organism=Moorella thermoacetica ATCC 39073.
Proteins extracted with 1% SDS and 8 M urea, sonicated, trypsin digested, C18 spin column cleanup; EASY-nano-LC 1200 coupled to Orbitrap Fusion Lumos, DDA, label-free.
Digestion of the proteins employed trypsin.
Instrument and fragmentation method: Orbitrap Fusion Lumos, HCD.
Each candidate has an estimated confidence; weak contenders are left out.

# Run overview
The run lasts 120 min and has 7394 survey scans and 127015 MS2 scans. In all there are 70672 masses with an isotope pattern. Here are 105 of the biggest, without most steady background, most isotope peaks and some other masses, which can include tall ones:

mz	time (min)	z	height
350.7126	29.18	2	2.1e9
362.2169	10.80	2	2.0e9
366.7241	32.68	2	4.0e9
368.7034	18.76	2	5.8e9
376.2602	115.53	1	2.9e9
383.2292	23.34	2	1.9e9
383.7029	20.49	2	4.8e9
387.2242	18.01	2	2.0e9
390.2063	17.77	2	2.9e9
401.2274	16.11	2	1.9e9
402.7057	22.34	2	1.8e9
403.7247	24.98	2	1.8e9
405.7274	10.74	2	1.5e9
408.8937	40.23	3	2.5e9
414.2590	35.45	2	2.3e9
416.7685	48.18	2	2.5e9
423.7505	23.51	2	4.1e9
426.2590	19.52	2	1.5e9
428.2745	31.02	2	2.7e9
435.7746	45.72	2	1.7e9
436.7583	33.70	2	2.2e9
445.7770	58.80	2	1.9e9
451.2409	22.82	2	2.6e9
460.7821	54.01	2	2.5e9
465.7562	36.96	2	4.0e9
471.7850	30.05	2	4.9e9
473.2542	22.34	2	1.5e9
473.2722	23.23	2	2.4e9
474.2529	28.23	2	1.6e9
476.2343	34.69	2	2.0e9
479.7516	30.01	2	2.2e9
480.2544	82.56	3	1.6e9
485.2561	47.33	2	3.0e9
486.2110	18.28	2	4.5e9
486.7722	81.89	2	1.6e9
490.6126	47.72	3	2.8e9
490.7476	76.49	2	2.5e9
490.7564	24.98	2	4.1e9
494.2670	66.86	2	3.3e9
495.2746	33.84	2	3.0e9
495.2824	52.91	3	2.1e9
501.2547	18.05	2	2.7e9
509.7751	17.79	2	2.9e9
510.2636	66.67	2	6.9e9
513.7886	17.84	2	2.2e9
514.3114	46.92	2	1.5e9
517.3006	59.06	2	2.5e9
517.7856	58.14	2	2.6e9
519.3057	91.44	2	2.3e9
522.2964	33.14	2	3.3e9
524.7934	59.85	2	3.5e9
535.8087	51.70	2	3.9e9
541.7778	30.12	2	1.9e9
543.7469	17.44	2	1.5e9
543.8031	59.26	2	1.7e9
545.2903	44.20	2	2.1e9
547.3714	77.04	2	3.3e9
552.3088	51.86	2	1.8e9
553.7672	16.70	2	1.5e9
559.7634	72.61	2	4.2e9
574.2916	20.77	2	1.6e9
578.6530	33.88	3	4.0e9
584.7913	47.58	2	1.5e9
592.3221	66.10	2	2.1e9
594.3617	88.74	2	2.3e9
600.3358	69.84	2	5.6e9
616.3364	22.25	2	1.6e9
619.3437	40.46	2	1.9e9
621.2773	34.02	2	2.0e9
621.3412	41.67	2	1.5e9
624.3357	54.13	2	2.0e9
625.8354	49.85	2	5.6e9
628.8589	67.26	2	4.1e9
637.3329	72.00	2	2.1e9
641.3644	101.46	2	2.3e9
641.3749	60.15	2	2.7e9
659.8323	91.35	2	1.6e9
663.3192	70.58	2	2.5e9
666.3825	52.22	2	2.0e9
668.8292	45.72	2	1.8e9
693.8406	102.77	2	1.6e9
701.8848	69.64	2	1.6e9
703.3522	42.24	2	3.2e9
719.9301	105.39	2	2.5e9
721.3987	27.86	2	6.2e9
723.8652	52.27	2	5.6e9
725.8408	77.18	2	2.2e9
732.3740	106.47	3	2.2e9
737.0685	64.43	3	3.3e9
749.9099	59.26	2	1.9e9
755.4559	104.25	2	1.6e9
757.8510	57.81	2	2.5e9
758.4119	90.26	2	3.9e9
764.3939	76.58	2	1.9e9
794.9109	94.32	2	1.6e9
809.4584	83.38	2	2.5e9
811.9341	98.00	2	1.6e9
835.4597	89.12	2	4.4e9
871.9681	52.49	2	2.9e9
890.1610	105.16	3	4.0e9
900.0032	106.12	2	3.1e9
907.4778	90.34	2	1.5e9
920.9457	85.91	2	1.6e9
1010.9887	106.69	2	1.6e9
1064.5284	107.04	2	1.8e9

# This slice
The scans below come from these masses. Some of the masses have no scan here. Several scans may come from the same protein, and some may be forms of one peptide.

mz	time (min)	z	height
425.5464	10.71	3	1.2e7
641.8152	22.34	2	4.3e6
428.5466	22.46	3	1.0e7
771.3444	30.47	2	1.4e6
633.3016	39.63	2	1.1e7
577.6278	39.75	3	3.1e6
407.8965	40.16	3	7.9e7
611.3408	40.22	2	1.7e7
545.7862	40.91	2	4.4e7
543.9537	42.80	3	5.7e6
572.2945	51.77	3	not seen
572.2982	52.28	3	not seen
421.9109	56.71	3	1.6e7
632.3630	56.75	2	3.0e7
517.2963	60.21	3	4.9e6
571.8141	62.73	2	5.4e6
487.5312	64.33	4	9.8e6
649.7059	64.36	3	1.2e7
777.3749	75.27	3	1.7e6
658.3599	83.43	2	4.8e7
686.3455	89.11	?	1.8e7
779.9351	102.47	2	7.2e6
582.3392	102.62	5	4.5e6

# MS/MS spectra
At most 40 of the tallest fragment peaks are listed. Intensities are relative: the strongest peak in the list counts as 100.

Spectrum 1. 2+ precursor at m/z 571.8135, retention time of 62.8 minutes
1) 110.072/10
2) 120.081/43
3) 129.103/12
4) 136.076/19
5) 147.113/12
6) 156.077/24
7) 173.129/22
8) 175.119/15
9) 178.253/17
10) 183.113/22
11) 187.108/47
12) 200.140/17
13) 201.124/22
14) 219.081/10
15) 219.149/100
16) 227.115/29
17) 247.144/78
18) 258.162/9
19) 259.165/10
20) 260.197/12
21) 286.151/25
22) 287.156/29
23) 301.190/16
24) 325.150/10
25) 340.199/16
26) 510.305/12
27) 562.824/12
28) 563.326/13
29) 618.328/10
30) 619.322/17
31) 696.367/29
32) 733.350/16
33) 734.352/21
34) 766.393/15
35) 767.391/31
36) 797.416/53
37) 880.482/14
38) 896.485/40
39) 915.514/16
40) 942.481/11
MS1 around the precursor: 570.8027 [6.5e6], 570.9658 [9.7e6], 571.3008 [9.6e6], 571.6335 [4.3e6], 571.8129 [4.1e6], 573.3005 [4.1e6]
Annotation: {"156.077": "y1 +H", "227.115": "y2 +A", "340.199": "y3 +I", "510.305": "y5 +GL", "696.367": "y7 +GE", "797.416": "y8 +T", "896.485": "y9 +V", "247.144": "b2 +VF", "219.149": "a2", "173.129": "internal-VT-CO", "183.113": "internal-VT-H2O", "201.124": "internal-VT", "110.072": "immonium H", "120.081": "immonium F"}
Rank 1: VFVTGEGLIAH
ID confidence: 0.99

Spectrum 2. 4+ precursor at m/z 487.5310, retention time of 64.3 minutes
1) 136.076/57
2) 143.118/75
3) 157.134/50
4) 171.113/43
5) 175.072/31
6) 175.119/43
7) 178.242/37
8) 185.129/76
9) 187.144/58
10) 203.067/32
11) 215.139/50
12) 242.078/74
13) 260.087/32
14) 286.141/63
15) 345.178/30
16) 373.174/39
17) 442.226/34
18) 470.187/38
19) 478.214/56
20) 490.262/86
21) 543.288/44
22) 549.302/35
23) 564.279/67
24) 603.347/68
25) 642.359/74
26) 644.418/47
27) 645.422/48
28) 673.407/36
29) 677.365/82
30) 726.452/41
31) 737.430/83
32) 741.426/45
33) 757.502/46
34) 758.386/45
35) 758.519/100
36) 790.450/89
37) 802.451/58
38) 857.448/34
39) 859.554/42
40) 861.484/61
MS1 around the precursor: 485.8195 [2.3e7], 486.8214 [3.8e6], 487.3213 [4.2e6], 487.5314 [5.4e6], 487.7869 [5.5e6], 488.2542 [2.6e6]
Annotation: {"543.288": "y5", "642.359": "y6 +V", "741.426": "y7 +V", "549.302": "y11 2+", "737.430": "b6"}
Rank 1: LQRPLELGADLVVHSATK
ID confidence: 0.90

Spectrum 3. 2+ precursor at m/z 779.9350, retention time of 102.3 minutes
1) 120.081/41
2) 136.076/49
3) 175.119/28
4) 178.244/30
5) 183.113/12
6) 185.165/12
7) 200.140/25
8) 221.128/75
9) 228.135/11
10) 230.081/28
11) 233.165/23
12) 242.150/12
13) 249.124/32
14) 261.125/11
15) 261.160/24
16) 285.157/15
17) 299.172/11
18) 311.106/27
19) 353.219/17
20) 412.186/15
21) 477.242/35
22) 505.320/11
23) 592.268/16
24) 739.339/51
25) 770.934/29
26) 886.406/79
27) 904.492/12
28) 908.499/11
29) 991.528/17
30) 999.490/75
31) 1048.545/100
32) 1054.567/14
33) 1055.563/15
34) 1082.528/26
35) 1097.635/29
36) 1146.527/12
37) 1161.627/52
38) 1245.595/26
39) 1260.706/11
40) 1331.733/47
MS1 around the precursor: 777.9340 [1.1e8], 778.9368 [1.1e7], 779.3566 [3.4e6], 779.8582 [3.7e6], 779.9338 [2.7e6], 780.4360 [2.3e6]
Annotation: {"175.119": "y1 +R", "904.492": "y7", "991.528": "y8 +S", "1048.545": "y9 +G", "1161.627": "y10 +L", "1331.733": "y12 +GL", "228.135": "b2 +QV", "285.157": "b3 +G", "200.140": "a2", "770.934": "parent-H2O 2+"}
Rank 1: QVGLLGSTSEWLLR
ID confidence: 0.99
Looks chimeric with: TFYM[Oxidation]LFFDNSTR (2+), giving b2 249.124, b3 412.186, y4 477.242, y5 592.268, y6 739.339, y7 886.406, y8 999.490, y9 1146.527

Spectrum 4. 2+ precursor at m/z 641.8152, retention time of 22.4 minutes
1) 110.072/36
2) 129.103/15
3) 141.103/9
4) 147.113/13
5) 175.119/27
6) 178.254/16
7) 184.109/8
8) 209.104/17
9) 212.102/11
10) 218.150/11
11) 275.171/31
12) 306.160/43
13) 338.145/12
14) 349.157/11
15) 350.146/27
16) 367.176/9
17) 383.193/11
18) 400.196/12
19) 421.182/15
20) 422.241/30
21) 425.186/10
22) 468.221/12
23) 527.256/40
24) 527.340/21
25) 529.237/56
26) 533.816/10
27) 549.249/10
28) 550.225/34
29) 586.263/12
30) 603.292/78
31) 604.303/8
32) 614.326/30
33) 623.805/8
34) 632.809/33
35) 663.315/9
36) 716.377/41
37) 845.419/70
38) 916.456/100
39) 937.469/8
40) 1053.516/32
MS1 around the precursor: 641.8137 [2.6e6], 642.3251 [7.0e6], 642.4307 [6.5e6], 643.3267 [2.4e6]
Annotation: {"175.119": "y1 +R", "306.160": "y2 +M", "603.292": "y5 +PAE", "716.377": "y6 +I", "845.419": "y7 +E", "916.456": "y8 +A", "1053.516": "y9 +H", "527.256": "y9 2+", "367.176": "b3 +QTH", "586.263": "y5-NH3", "212.102": "b2-H2O", "350.146": "b3-NH3", "421.182": "b4-NH3", "550.225": "b5-NH3", "663.315": "b6-NH3", "632.809": "parent-H2O 2+", "209.104": "internal-HA", "338.145": "internal-HAE", "110.072": "immonium H"}
Rank 1: QTHAEIPAEMR
ID confidence: 0.99

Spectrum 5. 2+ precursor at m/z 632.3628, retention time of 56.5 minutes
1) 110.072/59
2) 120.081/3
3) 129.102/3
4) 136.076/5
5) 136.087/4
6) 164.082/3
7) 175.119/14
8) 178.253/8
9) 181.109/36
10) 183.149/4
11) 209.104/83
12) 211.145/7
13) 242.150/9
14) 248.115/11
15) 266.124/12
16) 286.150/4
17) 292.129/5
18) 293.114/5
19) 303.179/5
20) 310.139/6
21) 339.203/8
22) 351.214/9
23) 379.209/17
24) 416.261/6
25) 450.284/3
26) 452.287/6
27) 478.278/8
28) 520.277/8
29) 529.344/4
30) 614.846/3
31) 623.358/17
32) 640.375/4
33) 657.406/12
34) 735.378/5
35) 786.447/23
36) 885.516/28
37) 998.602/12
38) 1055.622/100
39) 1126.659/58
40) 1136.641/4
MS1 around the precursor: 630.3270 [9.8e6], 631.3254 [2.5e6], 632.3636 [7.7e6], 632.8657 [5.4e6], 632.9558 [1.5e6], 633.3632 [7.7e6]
Annotation: {"175.119": "y1 +R", "303.179": "y2 +Q", "416.261": "y3 +L", "529.344": "y4 +I", "657.406": "y5 +Q", "786.447": "y6 +E", "885.516": "y7 +V", "998.602": "y8 +L", "1055.622": "y9 +G", "1126.659": "y10 +A", "209.104": "b2 +HA", "266.124": "b3 +G", "379.209": "b4 +L", "478.278": "b5 +V", "735.378": "b7 +EQ", "286.150": "y2-NH3", "640.375": "y5-NH3", "248.115": "b3-H2O", "181.109": "a2", "351.214": "a4", "450.284": "a5", "623.358": "parent-H2O 2+", "242.150": "internal-QI", "110.072": "immonium H"}
Rank 1: HAGLVEQILQR
ID confidence: 0.99

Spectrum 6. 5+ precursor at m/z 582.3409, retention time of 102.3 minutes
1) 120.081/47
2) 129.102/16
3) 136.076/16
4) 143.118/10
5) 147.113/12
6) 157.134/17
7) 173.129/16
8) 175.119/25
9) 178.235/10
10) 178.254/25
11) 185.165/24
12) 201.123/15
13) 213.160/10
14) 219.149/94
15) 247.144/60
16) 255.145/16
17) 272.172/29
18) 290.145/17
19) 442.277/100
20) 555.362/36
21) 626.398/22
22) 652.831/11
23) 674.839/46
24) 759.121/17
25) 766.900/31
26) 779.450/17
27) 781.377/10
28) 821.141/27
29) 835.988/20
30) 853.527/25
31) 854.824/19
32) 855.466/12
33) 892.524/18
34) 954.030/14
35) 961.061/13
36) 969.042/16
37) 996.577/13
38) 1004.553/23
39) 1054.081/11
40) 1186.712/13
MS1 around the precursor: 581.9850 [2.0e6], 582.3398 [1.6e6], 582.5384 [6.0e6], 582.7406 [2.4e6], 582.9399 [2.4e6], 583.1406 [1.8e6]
Annotation: {"175.119": "y1 +R", "272.172": "y2 +P", "442.277": "y4 +GI", "555.362": "y5 +L", "626.398": "y6 +A", "853.527": "y9 +GAV", "1186.712": "y12 +PHV", "779.450": "y16 2+", "835.988": "y17 2+ +L", "892.524": "y18 2+ +L", "961.061": "y19 2+ +H", "996.577": "y20 2+ +A", "759.121": "y23 3+ +GLI", "821.141": "y25 3+ +GE", "854.824": "y26 3+ +T", "247.144": "b2 +VF", "255.145": "y2-NH3", "219.149": "a2", "173.129": "internal-VT-CO", "201.123": "internal-VT", "120.081": "immonium F"}
Rank 1: VFVTGEGLIAHLLGGEKPHVGAVALGIPR
ID confidence: 0.99

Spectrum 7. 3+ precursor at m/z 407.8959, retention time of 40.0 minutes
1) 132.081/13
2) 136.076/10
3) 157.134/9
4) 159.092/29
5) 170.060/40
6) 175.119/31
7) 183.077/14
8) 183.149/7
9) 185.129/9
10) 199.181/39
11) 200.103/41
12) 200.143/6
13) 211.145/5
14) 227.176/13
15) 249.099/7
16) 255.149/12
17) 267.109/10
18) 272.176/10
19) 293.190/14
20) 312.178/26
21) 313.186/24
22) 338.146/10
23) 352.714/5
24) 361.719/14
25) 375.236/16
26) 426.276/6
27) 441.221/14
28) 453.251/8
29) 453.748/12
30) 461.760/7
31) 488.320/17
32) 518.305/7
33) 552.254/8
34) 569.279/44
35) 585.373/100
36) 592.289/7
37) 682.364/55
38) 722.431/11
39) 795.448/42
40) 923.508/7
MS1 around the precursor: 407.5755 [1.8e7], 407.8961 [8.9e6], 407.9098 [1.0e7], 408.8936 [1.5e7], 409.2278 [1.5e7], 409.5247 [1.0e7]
Annotation: {"175.119": "y1 +R", "375.236": "y3 +VT", "488.320": "y4 +L", "585.373": "y5 +P", "293.190": "y5 2+", "722.431": "y6 +H", "361.719": "y6 2+", "461.760": "y8 2+ +AE", "518.305": "y9 2+ +L", "352.714": "y6-H2O 2+", "453.251": "y8-NH3 2+", "272.176": "a2", "338.146": "internal-AEH", "159.092": "immonium W"}
Rank 1: WLAEHPLVTR
ID confidence: 0.99
Looks chimeric with: ILAQIIQEHR (3+), giving b2 227.176, y2 312.178, y3 441.221, y4 569.279, y5 682.364, y6 795.448, y7 923.508

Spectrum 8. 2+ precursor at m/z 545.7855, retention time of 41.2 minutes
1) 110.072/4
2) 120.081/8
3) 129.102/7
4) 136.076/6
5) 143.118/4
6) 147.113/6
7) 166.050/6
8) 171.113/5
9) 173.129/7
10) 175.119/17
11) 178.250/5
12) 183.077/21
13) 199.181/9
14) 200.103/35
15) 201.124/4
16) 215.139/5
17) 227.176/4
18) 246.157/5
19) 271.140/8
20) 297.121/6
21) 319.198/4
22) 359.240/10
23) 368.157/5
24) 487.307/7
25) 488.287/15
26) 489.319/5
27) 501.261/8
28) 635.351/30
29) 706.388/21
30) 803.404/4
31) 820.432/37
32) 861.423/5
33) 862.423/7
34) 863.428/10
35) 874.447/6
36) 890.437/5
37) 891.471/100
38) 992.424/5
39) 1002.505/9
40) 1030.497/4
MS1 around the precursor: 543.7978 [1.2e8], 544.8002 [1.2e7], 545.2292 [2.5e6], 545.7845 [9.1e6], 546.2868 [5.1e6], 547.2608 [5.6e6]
Annotation: {"175.119": "y1 +R", "246.157": "y2 +A", "359.240": "y3 +L", "488.287": "y4 +E", "635.351": "y5 +F", "706.388": "y6 +A", "820.432": "y7 +N", "891.471": "y8 +A", "200.103": "b2 +AQ", "271.140": "b3 +A", "803.404": "y7-NH3", "874.447": "y8-NH3", "1002.505": "y9-NH3", "501.261": "y9-H2O 2+", "183.077": "b2-NH3", "368.157": "b4-NH3", "120.081": "immonium F"}
Rank 1: AQANAFELAR
ID confidence: 0.99

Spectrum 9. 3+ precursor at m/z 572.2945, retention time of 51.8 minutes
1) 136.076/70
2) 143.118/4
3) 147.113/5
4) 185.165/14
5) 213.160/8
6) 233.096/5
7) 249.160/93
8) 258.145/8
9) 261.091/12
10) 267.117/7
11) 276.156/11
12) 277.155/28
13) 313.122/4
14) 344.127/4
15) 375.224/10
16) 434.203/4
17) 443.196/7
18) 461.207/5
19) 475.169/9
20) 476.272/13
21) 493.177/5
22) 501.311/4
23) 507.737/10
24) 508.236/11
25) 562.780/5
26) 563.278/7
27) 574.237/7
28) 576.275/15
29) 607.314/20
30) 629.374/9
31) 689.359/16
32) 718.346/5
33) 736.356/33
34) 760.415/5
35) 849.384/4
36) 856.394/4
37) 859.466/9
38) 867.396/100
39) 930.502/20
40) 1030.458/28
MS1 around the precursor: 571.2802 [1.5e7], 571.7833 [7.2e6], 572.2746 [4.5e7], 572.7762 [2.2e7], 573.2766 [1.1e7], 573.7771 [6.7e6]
Annotation: {"501.311": "y5", "629.374": "y7 +GA", "760.415": "y8 +M", "277.155": "b2 +YL", "856.394": "b8", "249.160": "a2", "136.076": "immonium Y"}
Rank 1: YLGGHNDVVMGAAIAAR
ID confidence: 0.90
Looks chimeric with: LYMEMTVEK (2+), giving y1 147.113, y2 276.156, y3 375.224, y4 476.272, y5 607.314, y6 736.356, y7 867.396, y8 1030.458

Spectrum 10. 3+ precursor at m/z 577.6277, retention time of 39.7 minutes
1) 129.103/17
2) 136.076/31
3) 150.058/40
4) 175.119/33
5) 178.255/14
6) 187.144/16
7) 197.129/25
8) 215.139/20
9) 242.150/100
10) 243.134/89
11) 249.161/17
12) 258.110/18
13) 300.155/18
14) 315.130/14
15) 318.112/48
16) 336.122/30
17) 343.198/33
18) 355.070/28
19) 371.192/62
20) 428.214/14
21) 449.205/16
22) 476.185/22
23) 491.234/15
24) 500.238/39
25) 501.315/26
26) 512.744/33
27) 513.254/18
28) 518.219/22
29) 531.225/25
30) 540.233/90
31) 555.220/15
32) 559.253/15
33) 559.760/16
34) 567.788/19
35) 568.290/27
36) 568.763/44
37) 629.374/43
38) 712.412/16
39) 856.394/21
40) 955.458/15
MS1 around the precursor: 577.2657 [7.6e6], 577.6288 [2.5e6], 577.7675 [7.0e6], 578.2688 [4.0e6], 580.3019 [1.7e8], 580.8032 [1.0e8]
Relative to scan 9, the neutral mass is about 16.00 Da heavier. Shared peaks include that scan's b8, y5 and y7.
Annotation: {"175.119": "y1 +R", "501.315": "y5", "629.374": "y7 +GA", "856.394": "b8", "955.458": "b9 +V", "712.412": "y8-CH4SO", "249.161": "a2", "136.076": "immonium Y"}
Rank 1: YLGGHNDVVM[Oxidation]GAAIAAR
ID confidence: 0.90

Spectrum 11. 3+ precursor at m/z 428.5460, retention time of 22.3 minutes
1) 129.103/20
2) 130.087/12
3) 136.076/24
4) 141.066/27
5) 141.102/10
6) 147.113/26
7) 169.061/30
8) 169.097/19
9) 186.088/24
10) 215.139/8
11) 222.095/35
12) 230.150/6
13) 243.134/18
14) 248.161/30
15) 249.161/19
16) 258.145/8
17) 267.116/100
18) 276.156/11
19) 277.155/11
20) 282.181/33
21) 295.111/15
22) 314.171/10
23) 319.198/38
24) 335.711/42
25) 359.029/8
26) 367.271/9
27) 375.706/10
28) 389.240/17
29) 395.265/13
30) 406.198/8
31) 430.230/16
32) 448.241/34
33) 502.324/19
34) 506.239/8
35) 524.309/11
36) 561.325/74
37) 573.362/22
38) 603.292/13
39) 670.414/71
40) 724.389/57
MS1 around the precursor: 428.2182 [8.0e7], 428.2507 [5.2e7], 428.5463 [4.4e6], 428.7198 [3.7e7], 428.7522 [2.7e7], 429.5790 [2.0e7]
Annotation: {"506.239": "y4", "603.292": "y5 +P"}
Rank 1: QTHAEIPAEMR isolated at M+1
ID confidence: 0.55

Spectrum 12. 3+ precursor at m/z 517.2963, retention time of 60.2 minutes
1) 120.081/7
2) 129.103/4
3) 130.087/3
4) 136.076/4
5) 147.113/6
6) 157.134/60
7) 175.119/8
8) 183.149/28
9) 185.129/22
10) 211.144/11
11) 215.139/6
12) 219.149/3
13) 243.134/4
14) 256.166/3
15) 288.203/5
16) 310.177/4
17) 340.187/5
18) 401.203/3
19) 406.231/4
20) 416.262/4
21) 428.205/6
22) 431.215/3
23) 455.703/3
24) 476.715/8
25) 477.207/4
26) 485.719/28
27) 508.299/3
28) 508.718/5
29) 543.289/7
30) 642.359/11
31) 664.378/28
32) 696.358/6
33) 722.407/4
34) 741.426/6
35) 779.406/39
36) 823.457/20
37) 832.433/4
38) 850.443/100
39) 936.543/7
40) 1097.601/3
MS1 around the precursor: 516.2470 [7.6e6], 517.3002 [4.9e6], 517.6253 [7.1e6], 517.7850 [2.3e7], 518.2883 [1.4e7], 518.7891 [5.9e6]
Relative to scan 2, this peptide measures about 397.23 Da lighter. The peaks in common include scan 2's y5, y6 and y7.
Annotation: {"147.113": "y1 +K", "406.231": "y4 +SAT", "543.289": "y5 +H", "642.359": "y6 +V", "741.426": "y7 +V", "1097.601": "y11", "211.144": "b2 +PL", "340.187": "b3 +E", "696.358": "b7", "129.103": "y1-H2O", "130.087": "y1-NH3", "183.149": "a2"}
Rank 1: PLELGADLVVHSATK
ID confidence: 0.90

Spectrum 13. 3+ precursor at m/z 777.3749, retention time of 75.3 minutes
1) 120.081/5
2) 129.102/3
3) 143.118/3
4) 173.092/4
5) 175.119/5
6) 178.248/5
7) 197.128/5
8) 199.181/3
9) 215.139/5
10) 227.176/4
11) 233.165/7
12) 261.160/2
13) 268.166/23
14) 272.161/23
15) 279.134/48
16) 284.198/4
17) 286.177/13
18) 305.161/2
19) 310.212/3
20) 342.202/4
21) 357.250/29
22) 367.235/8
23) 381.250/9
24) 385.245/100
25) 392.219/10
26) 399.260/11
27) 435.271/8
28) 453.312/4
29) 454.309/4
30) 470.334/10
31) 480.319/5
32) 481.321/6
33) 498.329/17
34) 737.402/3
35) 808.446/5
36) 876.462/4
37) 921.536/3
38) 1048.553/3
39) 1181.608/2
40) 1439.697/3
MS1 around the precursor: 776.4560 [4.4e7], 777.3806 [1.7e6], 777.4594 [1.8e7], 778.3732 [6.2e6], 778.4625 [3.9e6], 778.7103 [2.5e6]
Annotation: {"175.119": "y1 +R", "737.402": "y6", "808.446": "y7 +A", "921.536": "y8 +L", "1181.608": "y10 +EM", "1439.697": "y12 +EE", "261.160": "b2 +LF", "233.165": "a2", "120.081": "immonium F"}
Rank 1: LFTGDAGSAAEEEMLASHQPLR
ID confidence: 0.90

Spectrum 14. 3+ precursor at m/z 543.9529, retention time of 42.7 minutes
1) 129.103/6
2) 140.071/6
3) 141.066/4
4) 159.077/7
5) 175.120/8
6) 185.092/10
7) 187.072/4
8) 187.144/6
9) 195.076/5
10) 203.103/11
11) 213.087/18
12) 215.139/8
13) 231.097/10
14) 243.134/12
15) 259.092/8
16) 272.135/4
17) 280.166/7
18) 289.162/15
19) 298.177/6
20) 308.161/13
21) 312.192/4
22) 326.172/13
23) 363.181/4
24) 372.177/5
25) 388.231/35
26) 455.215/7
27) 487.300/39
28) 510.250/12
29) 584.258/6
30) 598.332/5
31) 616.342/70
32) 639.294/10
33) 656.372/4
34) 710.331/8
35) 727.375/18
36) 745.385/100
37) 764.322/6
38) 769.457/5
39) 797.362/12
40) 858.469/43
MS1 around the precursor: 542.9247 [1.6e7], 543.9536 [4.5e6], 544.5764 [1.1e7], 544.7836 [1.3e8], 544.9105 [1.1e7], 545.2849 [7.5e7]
Annotation: {"656.372": "y6", "769.457": "y7 +L", "187.072": "b2 +GE", "129.103": "y1-H2O", "159.077": "a2"}
Rank 1: GEGASATTSVLTLTGHK
ID confidence: 0.60
Looks chimeric with: ETIEEVVNR (2+), giving y1 175.120, b2 231.097, y2 289.162, y3 388.231, y4 487.300, y5 616.342, y6 745.385, y7 858.469

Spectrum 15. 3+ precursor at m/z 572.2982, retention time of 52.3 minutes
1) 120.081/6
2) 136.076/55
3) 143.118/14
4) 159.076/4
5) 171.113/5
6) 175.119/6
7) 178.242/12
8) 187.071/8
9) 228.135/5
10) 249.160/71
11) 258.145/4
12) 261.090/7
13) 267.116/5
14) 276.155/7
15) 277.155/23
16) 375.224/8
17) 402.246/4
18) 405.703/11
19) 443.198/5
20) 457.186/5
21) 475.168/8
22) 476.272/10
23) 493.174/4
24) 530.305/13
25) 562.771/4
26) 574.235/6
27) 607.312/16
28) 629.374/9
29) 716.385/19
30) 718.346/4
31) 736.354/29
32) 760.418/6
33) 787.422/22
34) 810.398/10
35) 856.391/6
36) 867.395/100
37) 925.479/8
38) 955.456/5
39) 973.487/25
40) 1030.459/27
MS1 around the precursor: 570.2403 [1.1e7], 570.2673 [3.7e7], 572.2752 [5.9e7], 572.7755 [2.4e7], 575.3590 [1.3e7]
The same precursor as scan 9. The peaks in common include scan 9's b2, b8, y7 and y8.
Annotation: {"175.119": "y1 +R", "629.374": "y7", "760.418": "y8 +M", "277.155": "b2 +YL", "856.391": "b8", "955.456": "b9 +V", "249.160": "a2", "228.135": "internal-LGG", "136.076": "immonium Y"}
Rank 1: YLGGHNDVVMGAAIAAR
ID confidence: 0.90
Looks chimeric with: LYMEMTVEK (2+), giving y2 276.155, y3 375.224, y4 476.272, y5 607.312, y6 736.354, y7 867.395, y8 1030.459

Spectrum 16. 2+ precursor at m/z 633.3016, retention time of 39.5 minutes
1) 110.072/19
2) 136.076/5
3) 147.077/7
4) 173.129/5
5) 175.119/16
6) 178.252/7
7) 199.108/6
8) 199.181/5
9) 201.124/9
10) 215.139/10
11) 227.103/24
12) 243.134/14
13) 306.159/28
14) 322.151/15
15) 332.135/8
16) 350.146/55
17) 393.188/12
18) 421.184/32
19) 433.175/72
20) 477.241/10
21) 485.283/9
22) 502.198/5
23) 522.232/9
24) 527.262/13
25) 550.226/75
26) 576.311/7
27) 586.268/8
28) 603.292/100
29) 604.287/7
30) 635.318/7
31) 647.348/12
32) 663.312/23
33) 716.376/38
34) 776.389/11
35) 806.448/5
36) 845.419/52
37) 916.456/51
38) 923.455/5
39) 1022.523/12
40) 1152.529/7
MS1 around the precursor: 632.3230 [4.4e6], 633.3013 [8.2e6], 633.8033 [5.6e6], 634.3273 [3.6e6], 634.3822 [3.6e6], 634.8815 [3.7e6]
Relative to scan 4, this peptide measures about 17.03 Da lighter. Shared peaks include scan 4's y1, y2, y5, y6, y7, y8 and y9 2+. Shifted by that mass: scan 4's b3 to 350.146.
Annotation: {"175.119": "y1 +R", "306.159": "y2 +M", "603.292": "y5 +PAE", "716.376": "y6 +I", "845.419": "y7 +E", "916.456": "y8 +A", "527.262": "y9 2+ +H", "350.146": "b3 +[Gln->pyro-Glu]-QTH", "421.184": "b4 +A", "550.226": "b5 +E", "663.312": "b6 +I", "586.268": "y5-NH3", "332.135": "b3-H2O", "322.151": "a3", "393.188": "a4", "522.232": "a5", "635.318": "a6", "215.139": "internal-EI-CO", "243.134": "internal-EI", "110.072": "immonium H"}
Rank 1: [Gln->pyro-Glu]-QTHAEIPAEMR
ID confidence: 0.99

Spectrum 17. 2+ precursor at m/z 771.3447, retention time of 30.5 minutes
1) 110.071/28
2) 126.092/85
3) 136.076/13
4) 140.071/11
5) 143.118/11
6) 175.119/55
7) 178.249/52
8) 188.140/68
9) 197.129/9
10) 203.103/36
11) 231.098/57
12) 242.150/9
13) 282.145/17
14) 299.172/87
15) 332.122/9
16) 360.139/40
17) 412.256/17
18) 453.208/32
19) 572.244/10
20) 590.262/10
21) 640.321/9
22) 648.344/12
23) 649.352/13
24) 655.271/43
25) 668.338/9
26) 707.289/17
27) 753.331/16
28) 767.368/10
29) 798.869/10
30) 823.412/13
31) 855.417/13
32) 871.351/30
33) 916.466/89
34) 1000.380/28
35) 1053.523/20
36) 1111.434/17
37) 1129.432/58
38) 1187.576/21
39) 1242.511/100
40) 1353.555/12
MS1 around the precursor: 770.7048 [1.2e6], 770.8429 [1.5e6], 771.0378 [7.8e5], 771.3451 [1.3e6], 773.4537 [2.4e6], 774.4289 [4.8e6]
Annotation: no ion series assigned
Rank 1: not identified

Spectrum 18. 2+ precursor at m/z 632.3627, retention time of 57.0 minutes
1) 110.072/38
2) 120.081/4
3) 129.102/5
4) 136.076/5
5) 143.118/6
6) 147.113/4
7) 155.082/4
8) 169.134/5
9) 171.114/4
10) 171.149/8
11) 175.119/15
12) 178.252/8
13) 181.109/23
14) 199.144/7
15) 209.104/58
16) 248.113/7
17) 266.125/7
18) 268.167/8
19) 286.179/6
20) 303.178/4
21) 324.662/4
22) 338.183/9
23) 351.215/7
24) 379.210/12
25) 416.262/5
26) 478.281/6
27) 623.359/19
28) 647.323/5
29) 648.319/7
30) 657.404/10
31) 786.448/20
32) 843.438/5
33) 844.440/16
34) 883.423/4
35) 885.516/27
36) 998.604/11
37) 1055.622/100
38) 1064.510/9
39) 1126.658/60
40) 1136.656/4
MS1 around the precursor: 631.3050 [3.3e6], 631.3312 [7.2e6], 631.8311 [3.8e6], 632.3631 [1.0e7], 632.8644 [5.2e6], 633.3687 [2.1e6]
The same precursor as scan 5 and at about the same time. Shared peaks include that scan's y2, y3, y5, y6, y7, y8, y9 and y10.
Annotation: {"175.119": "y1 +R", "303.178": "y2 +Q", "416.262": "y3 +L", "657.404": "y5 +QI", "786.448": "y6 +E", "885.516": "y7 +V", "998.604": "y8 +L", "1055.622": "y9 +G", "1126.658": "y10 +A", "209.104": "b2 +HA", "266.125": "b3 +G", "379.210": "b4 +L", "478.281": "b5 +V", "248.113": "b3-H2O", "181.109": "a2", "351.215": "a4", "623.359": "parent-H2O 2+", "143.118": "internal-GL-CO", "171.114": "internal-GL", "110.072": "immonium H"}
Rank 1: HAGLVEQILQR
ID confidence: 0.99

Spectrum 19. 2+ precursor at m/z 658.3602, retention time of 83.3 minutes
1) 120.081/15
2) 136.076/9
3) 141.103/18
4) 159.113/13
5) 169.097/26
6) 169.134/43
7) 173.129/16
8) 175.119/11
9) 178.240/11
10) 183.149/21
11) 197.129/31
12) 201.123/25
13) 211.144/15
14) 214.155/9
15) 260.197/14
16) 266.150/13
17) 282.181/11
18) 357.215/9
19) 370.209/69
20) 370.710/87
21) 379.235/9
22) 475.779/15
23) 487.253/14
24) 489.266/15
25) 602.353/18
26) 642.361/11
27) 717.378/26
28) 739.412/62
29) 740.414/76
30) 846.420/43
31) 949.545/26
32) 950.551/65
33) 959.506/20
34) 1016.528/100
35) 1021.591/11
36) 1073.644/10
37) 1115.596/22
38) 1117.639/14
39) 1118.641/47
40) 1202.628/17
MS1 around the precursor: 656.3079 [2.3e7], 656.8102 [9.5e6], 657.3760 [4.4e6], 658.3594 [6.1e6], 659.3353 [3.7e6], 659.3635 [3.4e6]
Annotation: {"260.197": "y2 +LK", "489.266": "y4 +ND", "602.353": "y5 +L", "717.378": "y6 +D", "846.420": "y7 +E", "959.506": "y8 +L", "1016.528": "y9 +G", "1115.596": "y10 +V", "1202.628": "y11 +S", "201.123": "b2 +LS", "357.215": "b4 +VG", "282.181": "b3-H2O", "173.129": "a2"}
Rank 1: LSVGLEDLNDLK
ID confidence: 0.99

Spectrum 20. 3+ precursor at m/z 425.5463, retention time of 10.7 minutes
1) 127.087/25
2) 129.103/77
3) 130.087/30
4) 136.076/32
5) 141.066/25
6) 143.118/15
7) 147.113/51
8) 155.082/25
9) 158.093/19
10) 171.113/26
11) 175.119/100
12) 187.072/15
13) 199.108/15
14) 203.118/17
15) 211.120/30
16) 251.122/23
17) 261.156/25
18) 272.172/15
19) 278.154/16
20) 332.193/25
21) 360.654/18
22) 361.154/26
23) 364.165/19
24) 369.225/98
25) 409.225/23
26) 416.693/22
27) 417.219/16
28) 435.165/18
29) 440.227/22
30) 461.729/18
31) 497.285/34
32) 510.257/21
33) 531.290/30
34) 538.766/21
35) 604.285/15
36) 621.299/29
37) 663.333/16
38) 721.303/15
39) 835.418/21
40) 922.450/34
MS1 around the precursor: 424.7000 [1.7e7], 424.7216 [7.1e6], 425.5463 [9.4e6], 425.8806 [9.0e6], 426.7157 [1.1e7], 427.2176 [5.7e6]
Annotation: {"175.119": "y1 +R", "272.172": "y2 +P", "369.225": "y3 +P", "497.285": "y4 +Q", "835.418": "y8", "922.450": "y9 +S", "461.729": "y9 2+", "510.257": "y10 2+ +P", "538.766": "y11 2+ +G", "199.108": "b2 +TP", "158.093": "y1-NH3", "171.113": "a2"}
Rank 1: TPGPSGSGHQPPR
ID confidence: 0.99

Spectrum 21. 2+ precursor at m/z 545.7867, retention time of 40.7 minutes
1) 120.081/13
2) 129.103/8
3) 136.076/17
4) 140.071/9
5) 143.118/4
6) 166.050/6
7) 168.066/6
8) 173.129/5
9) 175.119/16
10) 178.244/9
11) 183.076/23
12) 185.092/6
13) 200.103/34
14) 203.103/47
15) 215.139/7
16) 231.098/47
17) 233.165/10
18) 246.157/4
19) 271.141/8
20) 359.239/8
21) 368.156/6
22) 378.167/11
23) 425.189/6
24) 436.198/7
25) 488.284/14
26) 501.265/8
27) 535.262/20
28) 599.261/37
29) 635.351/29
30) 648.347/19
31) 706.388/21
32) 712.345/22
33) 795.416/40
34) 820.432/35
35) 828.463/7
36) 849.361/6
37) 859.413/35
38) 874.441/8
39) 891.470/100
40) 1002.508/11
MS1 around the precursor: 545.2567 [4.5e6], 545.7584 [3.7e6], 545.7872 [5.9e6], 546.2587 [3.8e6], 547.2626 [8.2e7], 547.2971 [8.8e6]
Same precursor as scan 8 and at about the same time. Shared peaks include that scan's y1, y2, y3, y4, y5, y6, y7 and y8.
Annotation: {"175.119": "y1 +R", "246.157": "y2 +A", "359.239": "y3 +L", "488.284": "y4 +E", "635.351": "y5 +F", "706.388": "y6 +A", "820.432": "y7 +N", "891.470": "y8 +A", "200.103": "b2 +AQ", "271.141": "b3 +A", "874.441": "y8-NH3", "1002.508": "y9-NH3", "501.265": "y9-H2O 2+", "183.076": "b2-NH3", "368.156": "b4-NH3", "120.081": "immonium F"}
Rank 1: AQANAFELAR
ID confidence: 0.99
Looks chimeric with: TEFLYM[Oxidation]NR (2+), giving b2 231.098, b3 378.167, y3 436.198, y4 599.261, y5 712.345, y6 859.413

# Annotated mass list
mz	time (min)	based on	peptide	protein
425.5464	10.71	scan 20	TPGPSGSGHQPPR	Prenylated flavin chaperone LpdD-like domain-containing protein (Q2RMA0)
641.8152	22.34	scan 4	QTHAEIPAEMR	Cysteine synthase / cystathionine gamma-synthase (Q2RH04)
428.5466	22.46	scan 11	QTHAEIPAEMR isolated at M+1 (uncertain)	Cysteine synthase / cystathionine gamma-synthase (Q2RH04), if the peptide is right
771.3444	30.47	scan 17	unlabelled	-
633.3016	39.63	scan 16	[Gln->pyro-Glu]-QTHAEIPAEMR	Cysteine synthase / cystathionine gamma-synthase (Q2RH04)
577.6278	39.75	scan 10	YLGGHNDVVM[Oxidation]GAAIAAR	Cysteine synthase / cystathionine gamma-synthase (Q2RH04)
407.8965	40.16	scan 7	WLAEHPLVTR	Cysteine synthase / cystathionine gamma-synthase (Q2RH04)
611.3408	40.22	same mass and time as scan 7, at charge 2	WLAEHPLVTR	Cysteine synthase / cystathionine gamma-synthase (Q2RH04)
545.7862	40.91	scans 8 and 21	AQANAFELAR	Cysteine synthase / cystathionine gamma-synthase (Q2RH04)
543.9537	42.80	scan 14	GEGASATTSVLTLTGHK (uncertain)	Prenylated flavin chaperone LpdD-like domain-containing protein (Q2RMA0), if the peptide is right
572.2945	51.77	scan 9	YLGGHNDVVMGAAIAAR	Cysteine synthase / cystathionine gamma-synthase (Q2RH04)
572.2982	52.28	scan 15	YLGGHNDVVMGAAIAAR	Cysteine synthase / cystathionine gamma-synthase (Q2RH04)
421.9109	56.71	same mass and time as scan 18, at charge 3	HAGLVEQILQR	Cysteine synthase / cystathionine gamma-synthase (Q2RH04)
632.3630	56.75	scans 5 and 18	HAGLVEQILQR	Cysteine synthase / cystathionine gamma-synthase (Q2RH04)
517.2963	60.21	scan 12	PLELGADLVVHSATK	Cysteine synthase / cystathionine gamma-synthase (Q2RH04)
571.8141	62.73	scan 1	VFVTGEGLIAH	Prenylated flavin chaperone LpdD-like domain-containing protein (Q2RMA0)
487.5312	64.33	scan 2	LQRPLELGADLVVHSATK	Cysteine synthase / cystathionine gamma-synthase (Q2RH04)
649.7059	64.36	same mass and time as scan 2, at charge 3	LQRPLELGADLVVHSATK	Cysteine synthase / cystathionine gamma-synthase (Q2RH04)
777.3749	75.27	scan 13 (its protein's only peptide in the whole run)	LFTGDAGSAAEEEMLASHQPLR	Beta-lactamase-like protein (Q2RJ21) (rests on one peptide)
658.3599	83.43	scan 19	LSVGLEDLNDLK	Cysteine synthase / cystathionine gamma-synthase (Q2RH04)
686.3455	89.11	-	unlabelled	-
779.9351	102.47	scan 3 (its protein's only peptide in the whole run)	QVGLLGSTSEWLLR	UspA (Q2RIT0) (rests on one peptide)
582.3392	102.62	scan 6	VFVTGEGLIAHLLGGEKPHVGAVALGIPR	Prenylated flavin chaperone LpdD-like domain-containing protein (Q2RMA0)

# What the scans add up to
- Scans 1, 6 and 20: 3 peptides of Prenylated flavin chaperone LpdD-like domain-containing protein (Moth_0100, Q2RMA0). These scans cover residues 19-47 and 128-140 of its 140 residues. Scan 14 may belong here too.
- Scans 2, 4, 5, 7, 8, 9, 10, 12, 15, 16, 18, 19 and 21: 8 peptides of Cysteine synthase / cystathionine gamma-synthase (Moth_1989, Q2RH04). These scans cover residues 178-212, 252-271, 303-313, 336-346 and 358-369 of its 378 residues. Scan 11 may belong here too.